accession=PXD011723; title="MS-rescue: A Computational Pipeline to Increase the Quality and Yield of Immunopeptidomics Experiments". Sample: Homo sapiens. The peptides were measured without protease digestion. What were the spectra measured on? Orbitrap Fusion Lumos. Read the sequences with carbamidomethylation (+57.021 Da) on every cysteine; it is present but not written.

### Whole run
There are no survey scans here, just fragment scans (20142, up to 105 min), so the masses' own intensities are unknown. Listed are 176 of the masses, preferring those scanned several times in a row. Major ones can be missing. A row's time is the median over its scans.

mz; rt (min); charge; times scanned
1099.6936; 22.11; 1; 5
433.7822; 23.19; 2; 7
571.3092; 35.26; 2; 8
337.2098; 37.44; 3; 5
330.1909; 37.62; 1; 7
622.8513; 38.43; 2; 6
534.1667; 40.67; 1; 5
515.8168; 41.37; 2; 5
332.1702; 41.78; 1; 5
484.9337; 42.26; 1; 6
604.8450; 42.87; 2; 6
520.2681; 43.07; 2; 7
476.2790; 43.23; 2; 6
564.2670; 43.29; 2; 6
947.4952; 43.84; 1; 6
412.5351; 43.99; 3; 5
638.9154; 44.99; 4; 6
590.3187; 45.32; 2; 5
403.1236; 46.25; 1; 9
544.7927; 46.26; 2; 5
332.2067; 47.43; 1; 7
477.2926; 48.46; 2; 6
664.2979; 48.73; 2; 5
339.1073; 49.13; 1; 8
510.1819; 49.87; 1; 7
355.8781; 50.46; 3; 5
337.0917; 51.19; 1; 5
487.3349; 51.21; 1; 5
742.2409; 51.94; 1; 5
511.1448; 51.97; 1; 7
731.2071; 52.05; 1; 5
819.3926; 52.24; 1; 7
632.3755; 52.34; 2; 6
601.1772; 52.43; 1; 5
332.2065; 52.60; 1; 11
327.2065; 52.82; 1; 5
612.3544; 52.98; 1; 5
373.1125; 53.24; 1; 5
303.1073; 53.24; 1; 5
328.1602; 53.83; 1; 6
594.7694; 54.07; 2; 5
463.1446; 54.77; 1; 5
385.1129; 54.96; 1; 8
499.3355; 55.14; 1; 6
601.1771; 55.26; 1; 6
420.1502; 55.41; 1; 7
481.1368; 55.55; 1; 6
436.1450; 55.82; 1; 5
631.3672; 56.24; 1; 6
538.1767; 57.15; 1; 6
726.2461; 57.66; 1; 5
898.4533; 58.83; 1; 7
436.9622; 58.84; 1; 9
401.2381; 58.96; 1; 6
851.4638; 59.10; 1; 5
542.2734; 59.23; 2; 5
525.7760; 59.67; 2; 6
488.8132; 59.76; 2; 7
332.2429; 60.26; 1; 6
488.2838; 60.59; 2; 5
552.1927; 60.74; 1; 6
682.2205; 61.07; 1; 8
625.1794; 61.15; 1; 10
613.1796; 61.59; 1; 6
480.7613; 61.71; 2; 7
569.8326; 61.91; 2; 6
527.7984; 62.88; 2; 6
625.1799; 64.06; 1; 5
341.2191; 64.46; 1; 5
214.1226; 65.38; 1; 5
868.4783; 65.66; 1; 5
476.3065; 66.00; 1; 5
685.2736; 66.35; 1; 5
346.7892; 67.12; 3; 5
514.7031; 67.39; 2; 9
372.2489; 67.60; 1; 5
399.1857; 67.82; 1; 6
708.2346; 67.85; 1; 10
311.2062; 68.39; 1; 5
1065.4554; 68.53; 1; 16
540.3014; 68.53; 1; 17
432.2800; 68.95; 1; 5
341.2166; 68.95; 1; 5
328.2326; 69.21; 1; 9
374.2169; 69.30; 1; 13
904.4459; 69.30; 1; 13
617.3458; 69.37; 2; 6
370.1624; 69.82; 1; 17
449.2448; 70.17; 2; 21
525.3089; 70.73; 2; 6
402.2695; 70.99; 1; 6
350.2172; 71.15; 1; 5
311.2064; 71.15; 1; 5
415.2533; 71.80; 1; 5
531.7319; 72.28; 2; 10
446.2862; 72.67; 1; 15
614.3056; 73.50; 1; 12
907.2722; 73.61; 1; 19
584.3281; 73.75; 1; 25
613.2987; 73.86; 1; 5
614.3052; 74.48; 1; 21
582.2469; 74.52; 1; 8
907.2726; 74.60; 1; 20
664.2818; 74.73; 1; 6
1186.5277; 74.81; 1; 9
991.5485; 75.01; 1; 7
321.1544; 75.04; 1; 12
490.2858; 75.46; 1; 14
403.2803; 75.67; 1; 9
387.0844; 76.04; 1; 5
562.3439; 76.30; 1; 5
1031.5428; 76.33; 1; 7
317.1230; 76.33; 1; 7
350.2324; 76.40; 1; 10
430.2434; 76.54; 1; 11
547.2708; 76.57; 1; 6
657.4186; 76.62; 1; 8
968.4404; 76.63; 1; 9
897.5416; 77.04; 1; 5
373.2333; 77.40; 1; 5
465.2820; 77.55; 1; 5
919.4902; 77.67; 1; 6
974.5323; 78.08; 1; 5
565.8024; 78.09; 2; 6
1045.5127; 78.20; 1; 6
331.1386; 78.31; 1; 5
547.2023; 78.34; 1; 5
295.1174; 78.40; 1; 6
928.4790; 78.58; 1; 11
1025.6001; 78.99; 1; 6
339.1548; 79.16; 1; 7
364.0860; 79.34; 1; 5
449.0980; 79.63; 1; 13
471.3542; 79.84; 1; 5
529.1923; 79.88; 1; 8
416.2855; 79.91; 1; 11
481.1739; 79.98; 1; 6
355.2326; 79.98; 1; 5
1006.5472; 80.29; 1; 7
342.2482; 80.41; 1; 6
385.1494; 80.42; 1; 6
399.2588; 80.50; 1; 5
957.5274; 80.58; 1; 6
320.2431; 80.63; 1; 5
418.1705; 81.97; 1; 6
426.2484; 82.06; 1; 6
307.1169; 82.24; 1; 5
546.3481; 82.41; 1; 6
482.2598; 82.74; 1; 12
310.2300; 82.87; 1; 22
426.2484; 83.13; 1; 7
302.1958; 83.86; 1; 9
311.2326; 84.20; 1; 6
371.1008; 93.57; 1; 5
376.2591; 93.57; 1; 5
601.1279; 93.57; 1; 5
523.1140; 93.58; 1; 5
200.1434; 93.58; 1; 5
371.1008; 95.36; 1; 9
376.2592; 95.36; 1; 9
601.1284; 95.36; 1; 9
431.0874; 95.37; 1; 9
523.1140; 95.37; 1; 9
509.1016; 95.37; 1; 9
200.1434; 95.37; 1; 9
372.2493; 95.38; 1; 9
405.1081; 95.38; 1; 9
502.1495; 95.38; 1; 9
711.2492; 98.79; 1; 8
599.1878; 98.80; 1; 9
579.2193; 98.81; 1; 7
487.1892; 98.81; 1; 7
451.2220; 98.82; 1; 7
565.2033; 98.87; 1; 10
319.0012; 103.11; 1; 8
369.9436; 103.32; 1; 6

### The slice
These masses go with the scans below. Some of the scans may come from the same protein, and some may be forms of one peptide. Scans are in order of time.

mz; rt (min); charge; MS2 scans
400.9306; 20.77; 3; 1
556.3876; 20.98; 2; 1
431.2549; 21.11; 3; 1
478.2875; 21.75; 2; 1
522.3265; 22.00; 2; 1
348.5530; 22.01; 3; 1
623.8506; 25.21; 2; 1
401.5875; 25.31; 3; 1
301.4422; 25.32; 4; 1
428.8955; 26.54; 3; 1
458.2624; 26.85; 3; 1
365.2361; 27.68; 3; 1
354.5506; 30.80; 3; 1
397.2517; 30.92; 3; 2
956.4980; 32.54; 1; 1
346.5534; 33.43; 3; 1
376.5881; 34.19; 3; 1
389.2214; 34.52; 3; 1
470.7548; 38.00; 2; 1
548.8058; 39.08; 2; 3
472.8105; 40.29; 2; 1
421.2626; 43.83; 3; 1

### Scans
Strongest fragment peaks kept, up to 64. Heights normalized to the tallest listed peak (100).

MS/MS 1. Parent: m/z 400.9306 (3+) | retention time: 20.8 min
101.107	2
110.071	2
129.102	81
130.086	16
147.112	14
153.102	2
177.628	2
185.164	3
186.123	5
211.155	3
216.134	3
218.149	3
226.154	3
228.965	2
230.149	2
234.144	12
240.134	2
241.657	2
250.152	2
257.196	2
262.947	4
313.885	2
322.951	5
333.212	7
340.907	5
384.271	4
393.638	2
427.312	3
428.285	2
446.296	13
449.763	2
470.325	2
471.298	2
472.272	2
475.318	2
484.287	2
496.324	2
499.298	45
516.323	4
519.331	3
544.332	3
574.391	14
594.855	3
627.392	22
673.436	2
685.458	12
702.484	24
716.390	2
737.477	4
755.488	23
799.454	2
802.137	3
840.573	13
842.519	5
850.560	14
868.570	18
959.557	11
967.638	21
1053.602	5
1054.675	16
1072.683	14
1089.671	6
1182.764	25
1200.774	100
Peak identities: y1 +K at 147.11 | y2 +S at 234.14 | y3 +V at 333.21 | y4 +I at 446.30 | y5 +K at 574.39 | y6 +K at 702.48 | b3 +RVK at 384.27 | b4 +D at 499.30 | b4^2 at 250.15 | b5 +K at 627.39 | b6 +K at 755.49 | b7 +I at 868.57 | b8 +V at 967.64 | b9 +S at 1054.68 | y1-H2O at 129.10 | y1-NH3 at 130.09 | y2-H2O at 216.13 | y4-H2O at 428.29 | y6-NH3 at 685.46 | b6-H2O at 737.48 | b7-H2O at 850.56 | b8-H2O^2 at 475.32 | a7 at 840.57 | prec at 1200.77 | int(KK) at 257.20 | immonium K at 101.11
Sequences that fit:
1. RVKDKKIVSK [secure]

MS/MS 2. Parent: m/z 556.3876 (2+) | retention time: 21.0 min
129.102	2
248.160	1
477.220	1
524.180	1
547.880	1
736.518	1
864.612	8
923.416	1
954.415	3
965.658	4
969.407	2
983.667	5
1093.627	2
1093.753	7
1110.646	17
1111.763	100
Peak identities: y2 +TK at 248.16 | b6 at 736.52 | b7 +K at 864.61 | b8 +T at 965.66 | y1-H2O at 129.10 | prec-NH3^2 at 547.88 | prec at 1111.76
Sequences that fit:
1. RIKKPIKTK [probable]

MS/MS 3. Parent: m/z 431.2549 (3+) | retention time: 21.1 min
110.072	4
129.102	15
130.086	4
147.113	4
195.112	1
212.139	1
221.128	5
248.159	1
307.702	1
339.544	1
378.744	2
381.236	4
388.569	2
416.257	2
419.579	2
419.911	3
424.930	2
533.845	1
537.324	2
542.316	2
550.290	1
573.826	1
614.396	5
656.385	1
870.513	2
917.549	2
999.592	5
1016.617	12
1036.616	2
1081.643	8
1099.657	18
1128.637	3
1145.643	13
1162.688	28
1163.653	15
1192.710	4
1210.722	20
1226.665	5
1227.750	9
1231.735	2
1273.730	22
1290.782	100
Peak identities: y1 +K at 147.11 | y2 +T at 248.16 | y8 at 917.55 | y9 +V at 1016.62 | y9^3 at 339.54 | y10 +M(ox) at 1163.65 | b10 at 1145.64 | y1-H2O at 129.10 | y1-NH3 at 130.09 | y9-NH3 at 999.59 | y10-CH4SO at 1099.66 | b2-CH4SO at 212.14 | b10-CH4SO at 1081.64
Sequences that fit:
1. KM(ox)VNGRKITTK [secure]

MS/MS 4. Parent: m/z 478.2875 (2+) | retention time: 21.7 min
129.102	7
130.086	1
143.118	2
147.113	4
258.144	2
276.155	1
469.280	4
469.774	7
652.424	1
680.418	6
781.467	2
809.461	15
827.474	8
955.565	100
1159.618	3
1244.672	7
Peak identities: y1 +K at 147.11 | y2 +E at 276.16 | y8 at 827.47 | b7 at 680.42 | b8 +E at 809.46 | y1-H2O at 129.10 | y1-NH3 at 130.09 | y2-H2O at 258.14 | a7 at 652.42 | a8 at 781.47 | prec-H2O^2 at 469.28 | prec-NH3^2 at 469.77 | prec at 955.57
Sequences that fit:
1. KARGPGLEK [probable]

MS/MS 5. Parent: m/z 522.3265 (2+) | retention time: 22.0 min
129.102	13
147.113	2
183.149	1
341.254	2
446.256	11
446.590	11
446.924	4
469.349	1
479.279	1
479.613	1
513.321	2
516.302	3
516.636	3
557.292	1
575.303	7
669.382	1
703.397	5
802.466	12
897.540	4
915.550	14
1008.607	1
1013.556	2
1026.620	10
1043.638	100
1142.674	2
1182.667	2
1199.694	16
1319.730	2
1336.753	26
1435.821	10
Peak identities: y1 +K at 147.11 | y5 at 575.30 | y6 +K at 703.40 | y7 +V at 802.47 | y8 +L at 915.55 | b3 +KLV at 341.25 | b4 +K at 469.35 | b8 at 897.54 | y1-H2O at 129.10 | y5-H2O at 557.29 | prec-H2O^2 at 513.32 | prec at 1043.64
Sequences that fit:
1. KLVKPTTEK [secure]

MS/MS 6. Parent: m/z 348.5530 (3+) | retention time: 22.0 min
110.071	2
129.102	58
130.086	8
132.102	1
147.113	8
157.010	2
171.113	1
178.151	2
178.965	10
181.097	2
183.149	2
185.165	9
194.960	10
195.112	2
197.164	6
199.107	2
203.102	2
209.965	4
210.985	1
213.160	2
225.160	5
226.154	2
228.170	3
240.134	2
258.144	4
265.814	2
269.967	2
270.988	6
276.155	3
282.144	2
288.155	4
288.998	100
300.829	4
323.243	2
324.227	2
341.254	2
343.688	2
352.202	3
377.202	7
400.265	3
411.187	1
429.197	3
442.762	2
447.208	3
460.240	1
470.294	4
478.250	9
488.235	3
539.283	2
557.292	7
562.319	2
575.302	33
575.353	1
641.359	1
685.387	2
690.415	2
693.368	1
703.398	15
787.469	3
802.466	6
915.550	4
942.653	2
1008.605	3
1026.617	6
The same neutral mass as scan 5, at another charge and at about the same time. The peaks in common include that scan's b3, y1, y5, y6, y7 and y8.
Peak identities: y1 +K at 147.11 | y2 +E at 276.16 | y3 +T at 377.20 | y4 +T at 478.25 | y5 +P at 575.30 | y5^2 at 288.16 | y6 +K at 703.40 | y6^2 at 352.20 | y7 +V at 802.47 | y8 +L at 915.55 | b3 +KLV at 341.25 | y1-H2O at 129.10 | y1-NH3 at 130.09 | y2-H2O at 258.14 | y4-H2O at 460.24 | y5-H2O at 557.29 | y6-H2O at 685.39 | y6-NH3^2 at 343.69 | b2-NH3 at 225.16 | b3-H2O at 323.24 | b3-NH3 at 324.23 | int(PTTE) at 429.20
Sequences that fit:
1. KLVKPTTEK [secure]

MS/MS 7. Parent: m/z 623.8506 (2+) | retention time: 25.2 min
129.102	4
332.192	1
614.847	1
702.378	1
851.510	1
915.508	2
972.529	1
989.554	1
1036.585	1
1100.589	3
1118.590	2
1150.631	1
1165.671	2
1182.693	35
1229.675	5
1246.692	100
Peak identities: y3 +GQK at 332.19 | y7 at 702.38 | b8 at 915.51 | b9 +G at 972.53 | b10 +Q at 1100.59 | y1-H2O at 129.10 | b8-CH4SO at 851.51 | b10-CH4SO at 1036.59 | prec-H2O^2 at 614.85 | prec at 1246.69
Sequences that fit:
1. RM(ox)KLPSSVGQK [probable]

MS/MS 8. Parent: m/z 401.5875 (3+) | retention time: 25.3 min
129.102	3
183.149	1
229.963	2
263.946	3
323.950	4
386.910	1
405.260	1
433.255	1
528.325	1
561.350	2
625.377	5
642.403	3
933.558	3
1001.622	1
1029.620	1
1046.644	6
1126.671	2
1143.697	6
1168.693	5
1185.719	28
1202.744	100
Peak identities: y5 at 642.40 | y7 +YK at 933.56 | y8 +I at 1046.64 | b3 +RIY at 433.26 | b4 +K at 561.35 | y4-NH3 at 528.33 | y5-NH3 at 625.38 | y8-NH3 at 1029.62 | a3 at 405.26 | prec at 1202.74
Sequences that fit:
1. RIYKPLRTR [probable]

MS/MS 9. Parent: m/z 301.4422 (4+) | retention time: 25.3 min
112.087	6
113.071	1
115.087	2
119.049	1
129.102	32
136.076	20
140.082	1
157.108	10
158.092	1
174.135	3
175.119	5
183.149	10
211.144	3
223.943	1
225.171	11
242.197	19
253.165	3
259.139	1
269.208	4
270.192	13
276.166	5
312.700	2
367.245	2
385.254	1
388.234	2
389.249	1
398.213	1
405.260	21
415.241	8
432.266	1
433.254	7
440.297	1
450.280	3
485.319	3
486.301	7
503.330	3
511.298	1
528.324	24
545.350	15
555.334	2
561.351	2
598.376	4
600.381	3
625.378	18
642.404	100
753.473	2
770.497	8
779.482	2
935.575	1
Same neutral mass as scan 8, at another charge and at about the same time. Shared peaks include scan 8's b3, b4 and y5.
Peak identities: y1 +R at 175.12 | y2 +T at 276.17 | y3 +R at 432.27 | y4 +L at 545.35 | y5 +P at 642.40 | y6 +K at 770.50 | b2 +RI at 270.19 | b3 +Y at 433.25 | b4 +K at 561.35 | y1-H2O at 157.11 | y1-NH3 at 158.09 | y2-NH3 at 259.14 | y4-NH3 at 528.32 | y5-NH3 at 625.38 | y5-H2O^2 at 312.70 | b2-NH3 at 253.17 | b3-H2O at 415.24 | b6-H2O at 753.47 | a2 at 242.20 | a3 at 405.26 | int(PL-CO) at 183.15 | int(PL) at 211.14 | int(PLR) at 367.25 | immonium R-NH3 at 112.09 | immonium Y at 136.08
Sequences that fit:
1. RIYKPLRTR [secure]

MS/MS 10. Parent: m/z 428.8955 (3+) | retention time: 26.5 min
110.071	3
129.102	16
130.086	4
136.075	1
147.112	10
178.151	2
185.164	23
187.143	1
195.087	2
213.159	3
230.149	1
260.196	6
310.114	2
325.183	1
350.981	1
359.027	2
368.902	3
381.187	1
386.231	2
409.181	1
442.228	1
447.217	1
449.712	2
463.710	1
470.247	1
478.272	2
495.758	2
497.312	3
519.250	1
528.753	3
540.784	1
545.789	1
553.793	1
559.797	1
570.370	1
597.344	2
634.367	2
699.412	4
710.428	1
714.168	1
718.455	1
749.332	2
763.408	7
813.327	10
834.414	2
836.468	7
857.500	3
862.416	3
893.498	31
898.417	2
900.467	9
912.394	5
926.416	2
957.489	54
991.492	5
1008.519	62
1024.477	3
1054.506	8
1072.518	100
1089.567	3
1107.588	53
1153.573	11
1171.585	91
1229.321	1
Peak identities: y1 +K at 147.11 | y2 +L at 260.20 | y4 +AM(ox) at 478.27 | y5 +R at 634.37 | y6 +E at 763.41 | y7 +H at 900.47 | y8 +G at 957.49 | y9 +D at 1072.52 | y10 +V at 1171.59 | b2 +IV at 213.16 | y1-H2O at 129.10 | y1-NH3 at 130.09 | y5-CH4SO at 570.37 | y6-CH4SO at 699.41 | y7-CH4SO at 836.47 | y7-NH3^2 at 442.23 | y8-CH4SO at 893.50 | y8-H2O^2 at 470.25 | y9-CH4SO at 1008.52 | y9-H2O at 1054.51 | y10-CH4SO at 1107.59 | y10-H2O at 1153.57 | a2 at 185.16 | int(GH) at 195.09 | int(DGH) at 310.11 | int(VDGH) at 409.18 | immonium H at 110.07
Sequences that fit:
1. IVDGHERAM(ox)LK [secure]

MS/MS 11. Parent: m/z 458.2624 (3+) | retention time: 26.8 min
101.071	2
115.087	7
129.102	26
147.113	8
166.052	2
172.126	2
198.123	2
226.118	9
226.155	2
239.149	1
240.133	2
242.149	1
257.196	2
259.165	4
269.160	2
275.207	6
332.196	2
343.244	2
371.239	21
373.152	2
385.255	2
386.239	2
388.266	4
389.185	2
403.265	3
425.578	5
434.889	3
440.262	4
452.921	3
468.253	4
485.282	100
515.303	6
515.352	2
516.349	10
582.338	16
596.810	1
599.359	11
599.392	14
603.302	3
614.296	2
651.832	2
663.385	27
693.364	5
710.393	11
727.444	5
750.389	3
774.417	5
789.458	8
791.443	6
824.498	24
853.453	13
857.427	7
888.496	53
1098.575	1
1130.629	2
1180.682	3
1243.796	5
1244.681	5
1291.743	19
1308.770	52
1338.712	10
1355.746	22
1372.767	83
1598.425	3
Peak identities: y1 +K at 147.11 | y2 +K at 275.21 | y3 +Q at 403.27 | y4 +L at 516.35 | y5 +M(ox) at 663.39 | y5^2 at 332.20 | y6 +Q at 791.44 | y7 +P at 888.50 | b3 +RTL at 371.24 | b4 +N at 485.28 | b5 +P at 582.34 | b6 +Q at 710.39 | b7 +M(ox) at 857.43 | b9 +LQ at 1098.58 | y1-H2O at 129.10 | y2-H2O at 257.20 | y3-H2O at 385.26 | y3-NH3 at 386.24 | y6-CH4SO at 727.44 | y6-NH3 at 774.42 | y7-CH4SO at 824.50 | b4-NH3 at 468.25 | b6-NH3 at 693.36 | a3 at 343.24 | prec at 1372.77 | int(PQ-CO) at 198.12 | int(PQ) at 226.12 | int(LQ) at 242.15 | int(PQM(ox)) at 373.15 | int(QM(ox)L) at 389.19 | int(PQM(ox)LQ) at 614.30 | immonium Q at 101.07
Sequences that fit:
1. RTLNPQM(ox)LQKK [secure]

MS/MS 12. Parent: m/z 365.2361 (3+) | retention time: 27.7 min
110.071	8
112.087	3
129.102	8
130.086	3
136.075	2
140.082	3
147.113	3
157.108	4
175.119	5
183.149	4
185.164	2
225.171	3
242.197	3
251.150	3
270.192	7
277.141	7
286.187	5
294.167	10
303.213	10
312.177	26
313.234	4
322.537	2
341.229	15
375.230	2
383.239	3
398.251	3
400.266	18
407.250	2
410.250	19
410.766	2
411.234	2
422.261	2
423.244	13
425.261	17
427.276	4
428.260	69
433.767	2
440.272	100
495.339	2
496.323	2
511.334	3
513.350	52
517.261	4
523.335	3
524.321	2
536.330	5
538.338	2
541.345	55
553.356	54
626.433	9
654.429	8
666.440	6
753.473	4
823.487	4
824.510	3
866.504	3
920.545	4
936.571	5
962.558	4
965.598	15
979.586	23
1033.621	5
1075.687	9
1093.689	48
Peak identities: y1 +K at 147.11 | y2 +R at 303.21 | y3 +H at 440.27 | y4 +L at 553.36 | y5 +L at 666.44 | y6 +S at 753.47 | y7 +A at 824.51 | b2 +RI at 270.19 | b3 +A at 341.23 | b4 +S at 428.26 | b5 +L at 541.35 | b6 +L at 654.43 | y1-H2O at 129.10 | y1-NH3 at 130.09 | y2-NH3 at 286.19 | y3-H2O at 422.26 | y3-NH3 at 423.24 | y4-NH3 at 536.33 | b4-H2O at 410.25 | b4-NH3 at 411.23 | b5-H2O at 523.34 | b5-NH3 at 524.32 | a2 at 242.20 | a3 at 313.23 | a4 at 400.27 | a5 at 513.35 | a6 at 626.43 | prec at 1093.69 | int(LH) at 251.15 | int(HR) at 294.17 | int(LHR) at 407.25 | immonium H at 110.07 | immonium R-NH3 at 112.09
Sequences that fit:
1. RIASLLHRK [secure]

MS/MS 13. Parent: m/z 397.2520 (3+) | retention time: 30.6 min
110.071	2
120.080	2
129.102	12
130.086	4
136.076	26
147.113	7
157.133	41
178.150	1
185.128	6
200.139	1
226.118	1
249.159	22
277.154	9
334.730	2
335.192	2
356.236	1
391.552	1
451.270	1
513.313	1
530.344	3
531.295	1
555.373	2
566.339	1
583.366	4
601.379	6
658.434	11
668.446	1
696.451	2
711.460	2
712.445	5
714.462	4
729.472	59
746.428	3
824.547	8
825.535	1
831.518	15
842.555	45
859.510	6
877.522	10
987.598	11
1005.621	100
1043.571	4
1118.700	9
Peak identities: y1 +K at 147.11 | y4 +RNI at 530.34 | y5 +K at 658.43 | y6 +A at 729.47 | y7 +L at 842.56 | y8 +Y at 1005.62 | y9 +I at 1118.70 | b2 +AI at 185.13 | y1-H2O at 129.10 | y1-NH3 at 130.09 | y4-NH3 at 513.31 | y6-NH3 at 712.45 | y7-NH3 at 825.54 | a2 at 157.13 | int(AK) at 200.14 | int(IY-CO) at 249.16 | int(IY) at 277.15 | immonium Y at 136.08
Sequences that fit:
1. AIYLAKRNIK [secure]

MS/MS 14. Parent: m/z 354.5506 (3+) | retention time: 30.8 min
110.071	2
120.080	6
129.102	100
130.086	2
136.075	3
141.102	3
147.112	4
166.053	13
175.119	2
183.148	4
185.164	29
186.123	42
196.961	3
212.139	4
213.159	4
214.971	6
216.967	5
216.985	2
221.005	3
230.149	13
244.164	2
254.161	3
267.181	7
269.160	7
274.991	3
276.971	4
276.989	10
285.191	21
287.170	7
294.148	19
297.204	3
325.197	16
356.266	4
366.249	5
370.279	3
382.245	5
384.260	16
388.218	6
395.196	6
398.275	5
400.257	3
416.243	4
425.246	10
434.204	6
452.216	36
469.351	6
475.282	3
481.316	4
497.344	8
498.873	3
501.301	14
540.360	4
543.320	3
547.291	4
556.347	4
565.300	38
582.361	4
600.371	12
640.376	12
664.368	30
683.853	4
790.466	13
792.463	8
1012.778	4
Peak identities: y1 +M(ox) at 166.05 | y2 +K at 294.15 | y3 +T at 395.20 | y4 +G at 452.22 | y5 +I at 565.30 | y6 +V at 664.37 | y7 +K at 792.46 | y8^2 +G at 425.25 | b2 +IV at 213.16 | b4 +GK at 398.28 | b5 +V at 497.34 | y2-CH4SO at 230.15 | y4-H2O at 434.20 | y5-CH4SO at 501.30 | y5-H2O at 547.29 | y6-CH4SO at 600.37 | y7-NH3^2 at 388.22 | y8-H2O^2 at 416.24 | b6-NH3^2 at 297.20 | a2 at 185.16 | a4 at 370.28 | a5 at 469.35 | int(GTK-H2O) at 269.16 | int(VGK) at 285.19 | int(GTK) at 287.17 | int(VGKV) at 384.26 | int(IGTK) at 400.26
Sequences that fit:
1. IVGKVIGTKM(ox) [secure]

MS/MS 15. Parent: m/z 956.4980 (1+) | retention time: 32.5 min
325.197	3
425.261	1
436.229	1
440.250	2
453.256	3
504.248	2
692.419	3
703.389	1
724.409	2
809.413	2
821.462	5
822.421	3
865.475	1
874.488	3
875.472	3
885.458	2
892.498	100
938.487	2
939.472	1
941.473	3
Peak identities: y5 at 504.25 | y8 +PRQ at 885.46 | b3 +APR at 325.20 | b4 +Q at 453.26 | y5-CH4SO at 440.25 | y7-CH4SO at 724.41 | y8-CH4SO at 821.46 | b4-NH3 at 436.23 | b7-NH3 at 703.39 | a4 at 425.26 | prec-CH4SO at 892.50 | prec-H2O at 938.49 | prec-NH3 at 939.47
Sequences that fit:
1. APRQPGLM(ox)A [probable]

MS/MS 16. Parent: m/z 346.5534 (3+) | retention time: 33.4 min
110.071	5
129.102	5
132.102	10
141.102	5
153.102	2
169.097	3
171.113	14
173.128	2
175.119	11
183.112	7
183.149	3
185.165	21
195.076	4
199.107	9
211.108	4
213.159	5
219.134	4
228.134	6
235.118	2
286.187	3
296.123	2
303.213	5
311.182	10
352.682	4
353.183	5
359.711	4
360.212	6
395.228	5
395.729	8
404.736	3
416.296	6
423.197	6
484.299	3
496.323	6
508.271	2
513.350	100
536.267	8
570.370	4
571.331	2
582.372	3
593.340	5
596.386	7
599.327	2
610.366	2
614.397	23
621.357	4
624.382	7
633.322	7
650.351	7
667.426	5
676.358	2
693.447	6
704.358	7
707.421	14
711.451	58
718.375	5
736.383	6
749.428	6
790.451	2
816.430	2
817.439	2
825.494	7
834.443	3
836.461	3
Peak identities: y1 +R at 175.12 | y2 +K at 303.21 | y3 +I at 416.30 | y4 +P at 513.35 | y5 +T at 614.40 | y6 +P at 711.45 | y7 +N at 825.49 | b2 +VL at 213.16 | y2-NH3 at 286.19 | y4-NH3 at 496.32 | y5-H2O at 596.39 | y7-NH3^2 at 404.74 | b5-NH3 at 508.27 | a2 at 185.17 | int(PT-CO) at 171.11 | int(PT) at 199.11 | int(LN) at 228.13
Sequences that fit:
1. VLNPTPIKR [secure]

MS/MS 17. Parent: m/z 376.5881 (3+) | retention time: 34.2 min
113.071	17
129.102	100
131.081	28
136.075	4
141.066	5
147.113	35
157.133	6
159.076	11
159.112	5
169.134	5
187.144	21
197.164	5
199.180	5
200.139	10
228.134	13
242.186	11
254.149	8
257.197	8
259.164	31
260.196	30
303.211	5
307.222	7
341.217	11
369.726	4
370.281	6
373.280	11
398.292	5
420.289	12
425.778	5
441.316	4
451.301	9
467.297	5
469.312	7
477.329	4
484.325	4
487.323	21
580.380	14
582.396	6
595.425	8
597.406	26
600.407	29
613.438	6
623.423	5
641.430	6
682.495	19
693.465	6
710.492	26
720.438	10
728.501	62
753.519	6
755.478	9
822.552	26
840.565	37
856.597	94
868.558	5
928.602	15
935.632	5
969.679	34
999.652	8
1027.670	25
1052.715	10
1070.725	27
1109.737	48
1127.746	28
Peak identities: y1 +K at 147.11 | y2 +L at 260.20 | y3 +I at 373.28 | y3^2 at 187.14 | y4 +N at 487.32 | y5 +I at 600.41 | y6 +K at 728.50 | y7 +K at 856.60 | y8 +I at 969.68 | y9 +T at 1070.73 | b2 +GT at 159.08 | b6 at 641.43 | b7 +N at 755.48 | b8 +I at 868.56 | y1-H2O at 129.10 | y2-H2O at 242.19 | y4-H2O at 469.31 | y7-NH3^2 at 420.29 | y9-H2O at 1052.72 | b2-H2O at 141.07 | b3-H2O at 254.15 | b6-H2O at 623.42 | b7-NH3^2 at 369.73 | b8-H2O^2 at 425.78 | a2 at 131.08 | a6 at 613.44 | a8 at 840.57 | prec at 1127.75 | int(IN-CO) at 200.14 | int(IN) at 228.13 | int(KK) at 257.20 | int(INI) at 341.22 | int(IKK) at 370.28 | int(KKIN) at 484.33
Sequences that fit:
1. GTIKKINILK [secure]

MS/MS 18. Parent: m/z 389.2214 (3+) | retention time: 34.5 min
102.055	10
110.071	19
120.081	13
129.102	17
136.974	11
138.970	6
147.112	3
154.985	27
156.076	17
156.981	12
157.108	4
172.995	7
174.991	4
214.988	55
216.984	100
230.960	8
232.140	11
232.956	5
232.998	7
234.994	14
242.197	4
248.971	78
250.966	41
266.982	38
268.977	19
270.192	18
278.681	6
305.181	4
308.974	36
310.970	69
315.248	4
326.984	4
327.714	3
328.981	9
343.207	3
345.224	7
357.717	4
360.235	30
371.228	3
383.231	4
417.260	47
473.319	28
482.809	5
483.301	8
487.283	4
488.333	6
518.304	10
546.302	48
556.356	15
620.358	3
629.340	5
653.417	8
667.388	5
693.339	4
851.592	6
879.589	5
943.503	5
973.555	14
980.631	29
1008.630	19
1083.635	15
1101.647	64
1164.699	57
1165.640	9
Peak identities: y1 +K at 147.11 | y3 +GR at 360.24 | y4 +L at 473.32 | y5 +M(ox) at 620.36 | b2 +RL at 270.19 | b3 +F at 417.26 | b4 +E at 546.30 | b5 +M(ox) at 693.34 | y1-H2O at 129.10 | y3-NH3 at 343.21 | y5-CH4SO at 556.36 | b5-CH4SO at 629.34 | a2 at 242.20 | a4 at 518.30 | immonium E at 102.06 | immonium F at 120.08
Sequences that fit:
1. RLFEM(ox)LGRK [secure]
Looks chimeric with: RVIQRILEH, charge 3, m/z 388.57; its peaks: y1 at 156.08 | b5 at 653.42 | y5 at 667.39 | b7 at 879.59 | b8 at 1008.63

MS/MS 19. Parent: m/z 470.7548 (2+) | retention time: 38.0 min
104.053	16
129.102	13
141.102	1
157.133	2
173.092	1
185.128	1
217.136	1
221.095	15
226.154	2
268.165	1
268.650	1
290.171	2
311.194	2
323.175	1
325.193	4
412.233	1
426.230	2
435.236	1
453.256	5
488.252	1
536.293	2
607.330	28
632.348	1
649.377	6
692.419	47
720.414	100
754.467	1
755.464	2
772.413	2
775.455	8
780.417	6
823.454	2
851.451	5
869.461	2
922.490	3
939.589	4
Compared with scan 15, the neutral mass is about 16.00 Da lighter. The peaks in common include that scan's b4. Moved by the same mass: scan 15's y5 to 488.25, y8 to 869.46.
Peak identities: y2 +MA at 221.10 | y5 +PGL at 488.25 | y7 +RQ at 772.41 | y8 +P at 869.46 | y8^2 at 435.24 | b4 at 453.26 | b6 +PG at 607.33 | b7 +L at 720.41 | b8 +M at 851.45 | b8^2 at 426.23 | a2 at 141.10 | a7 at 692.42 | a8 at 823.45 | int(PGL) at 268.17 | int(PRQPG) at 536.29 | int(PRQPGL) at 649.38 | immonium M at 104.05
Sequences that fit:
1. APRQPGLMA [secure]

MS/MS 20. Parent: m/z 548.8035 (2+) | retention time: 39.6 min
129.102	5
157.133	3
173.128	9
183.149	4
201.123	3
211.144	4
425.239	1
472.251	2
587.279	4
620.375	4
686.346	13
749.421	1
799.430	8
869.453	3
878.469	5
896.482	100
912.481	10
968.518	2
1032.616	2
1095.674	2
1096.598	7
Peak identities: y4 at 472.25 | y5 +D at 587.28 | y6 +V at 686.35 | y7 +L at 799.43 | y8 +P at 896.48 | b2 +SL at 201.12 | y1-H2O at 129.10 | y8-H2O at 878.47 | a2 at 173.13 | prec at 1096.60 | int(LP-CO) at 183.15 | int(LP) at 211.14 | int(PLVD) at 425.24
Sequences that fit:
1. SLPLVDTHSK [secure]

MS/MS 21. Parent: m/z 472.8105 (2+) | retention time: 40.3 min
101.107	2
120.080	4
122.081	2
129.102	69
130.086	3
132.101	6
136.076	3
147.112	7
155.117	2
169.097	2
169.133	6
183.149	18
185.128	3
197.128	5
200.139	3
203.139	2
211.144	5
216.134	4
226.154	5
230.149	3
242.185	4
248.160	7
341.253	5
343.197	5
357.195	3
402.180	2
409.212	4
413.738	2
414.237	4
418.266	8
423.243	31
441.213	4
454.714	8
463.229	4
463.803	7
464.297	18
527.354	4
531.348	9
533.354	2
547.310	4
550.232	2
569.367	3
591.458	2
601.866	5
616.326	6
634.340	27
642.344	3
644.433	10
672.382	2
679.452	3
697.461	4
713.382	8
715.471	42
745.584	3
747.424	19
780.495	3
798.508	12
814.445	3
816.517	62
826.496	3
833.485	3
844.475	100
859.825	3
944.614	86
Peak identities: y1 +K at 147.11 | y2 +T at 248.16 | y4 +GL at 418.27 | y5 +L at 531.35 | y6 +L at 644.43 | y7 +A at 715.47 | y8 +T at 816.52 | b2 +KT at 230.15 | b5 +ALL at 527.35 | b7 +GL at 697.46 | b8 +T at 798.51 | y1-H2O at 129.10 | y1-NH3 at 130.09 | b7-H2O at 679.45 | b8-H2O at 780.50 | a1 at 101.11 | prec-H2O^2 at 463.80 | prec-NH3^2 at 464.30 | prec at 944.61
Sequences that fit:
1. KTALLGLTK [secure]

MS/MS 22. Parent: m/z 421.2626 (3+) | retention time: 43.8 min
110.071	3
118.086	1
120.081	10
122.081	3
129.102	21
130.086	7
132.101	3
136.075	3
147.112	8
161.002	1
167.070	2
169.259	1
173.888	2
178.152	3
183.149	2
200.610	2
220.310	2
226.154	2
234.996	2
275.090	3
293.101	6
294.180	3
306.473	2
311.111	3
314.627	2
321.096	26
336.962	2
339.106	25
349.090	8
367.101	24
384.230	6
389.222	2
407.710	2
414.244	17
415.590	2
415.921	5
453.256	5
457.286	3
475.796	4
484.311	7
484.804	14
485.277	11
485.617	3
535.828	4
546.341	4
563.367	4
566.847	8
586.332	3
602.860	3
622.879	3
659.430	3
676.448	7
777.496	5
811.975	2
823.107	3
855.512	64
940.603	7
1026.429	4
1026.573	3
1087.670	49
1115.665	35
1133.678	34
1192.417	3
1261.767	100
Peak identities: y1 +K at 147.11 | y2 +F at 294.18 | y4 +RI at 563.37 | y5 +I at 676.45 | y6 +T at 777.50 | b4 at 414.24 | b5 +A at 485.28 | b6 +T at 586.33 | b8 +IR at 855.51 | b9^2 +I at 484.80 | b10 +F at 1115.67 | y1-H2O at 129.10 | y1-NH3 at 130.09 | y4-NH3 at 546.34 | b9-H2O^2 at 475.80 | a5 at 457.29 | a10 at 1087.67 | prec-NH3^3 at 415.59 | prec at 1261.77 | immonium F at 120.08
Sequences that fit:
1. RLSGATIRIFK [secure]

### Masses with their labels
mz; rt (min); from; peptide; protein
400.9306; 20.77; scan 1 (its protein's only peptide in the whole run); RVKDKKIVSK; HOXD13 (rests on one peptide)
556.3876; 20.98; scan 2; RIKKPIKTK; FMNL3
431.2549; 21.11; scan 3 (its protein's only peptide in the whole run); KM(ox)VNGRKITTK; DNAJB6 (rests on one peptide)
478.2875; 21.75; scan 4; KARGPGLEK; FLNA
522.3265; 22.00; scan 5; KLVKPTTEK; UBA6
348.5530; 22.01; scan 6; KLVKPTTEK; UBA6
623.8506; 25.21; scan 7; RM(ox)KLPSSVGQK; DMAP1
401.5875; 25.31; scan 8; RIYKPLRTR; BOP1
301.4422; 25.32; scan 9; RIYKPLRTR; BOP1
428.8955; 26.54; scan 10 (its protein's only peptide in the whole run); IVDGHERAM(ox)LK; KAT5 (rests on one peptide)
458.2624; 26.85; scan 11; RTLNPQM(ox)LQKK; SDAD1
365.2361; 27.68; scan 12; RIASLLHRK; CDC5L
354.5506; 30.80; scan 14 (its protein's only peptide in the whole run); IVGKVIGTKM(ox); MRPS17 (rests on one peptide)
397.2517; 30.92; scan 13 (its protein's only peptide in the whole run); AIYLAKRNIK; RGS9 (rests on one peptide)
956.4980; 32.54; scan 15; APRQPGLM(ox)A; CHCHD2 (or a close relative)
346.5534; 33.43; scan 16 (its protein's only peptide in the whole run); VLNPTPIKR; RHOG (rests on one peptide)
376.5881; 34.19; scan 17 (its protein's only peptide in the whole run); GTIKKINILK; MTF2 (rests on one peptide)
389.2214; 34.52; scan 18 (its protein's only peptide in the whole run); RLFEM(ox)LGRK; WAS (rests on one peptide)
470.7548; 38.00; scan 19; APRQPGLMA; CHCHD2 (or a close relative)
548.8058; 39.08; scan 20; SLPLVDTHSK; VIM
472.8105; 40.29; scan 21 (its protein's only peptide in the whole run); KTALLGLTK; DHRS4 (rests on one peptide)
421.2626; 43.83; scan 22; RLSGATIRIFK; SPTLC2 (or a close relative)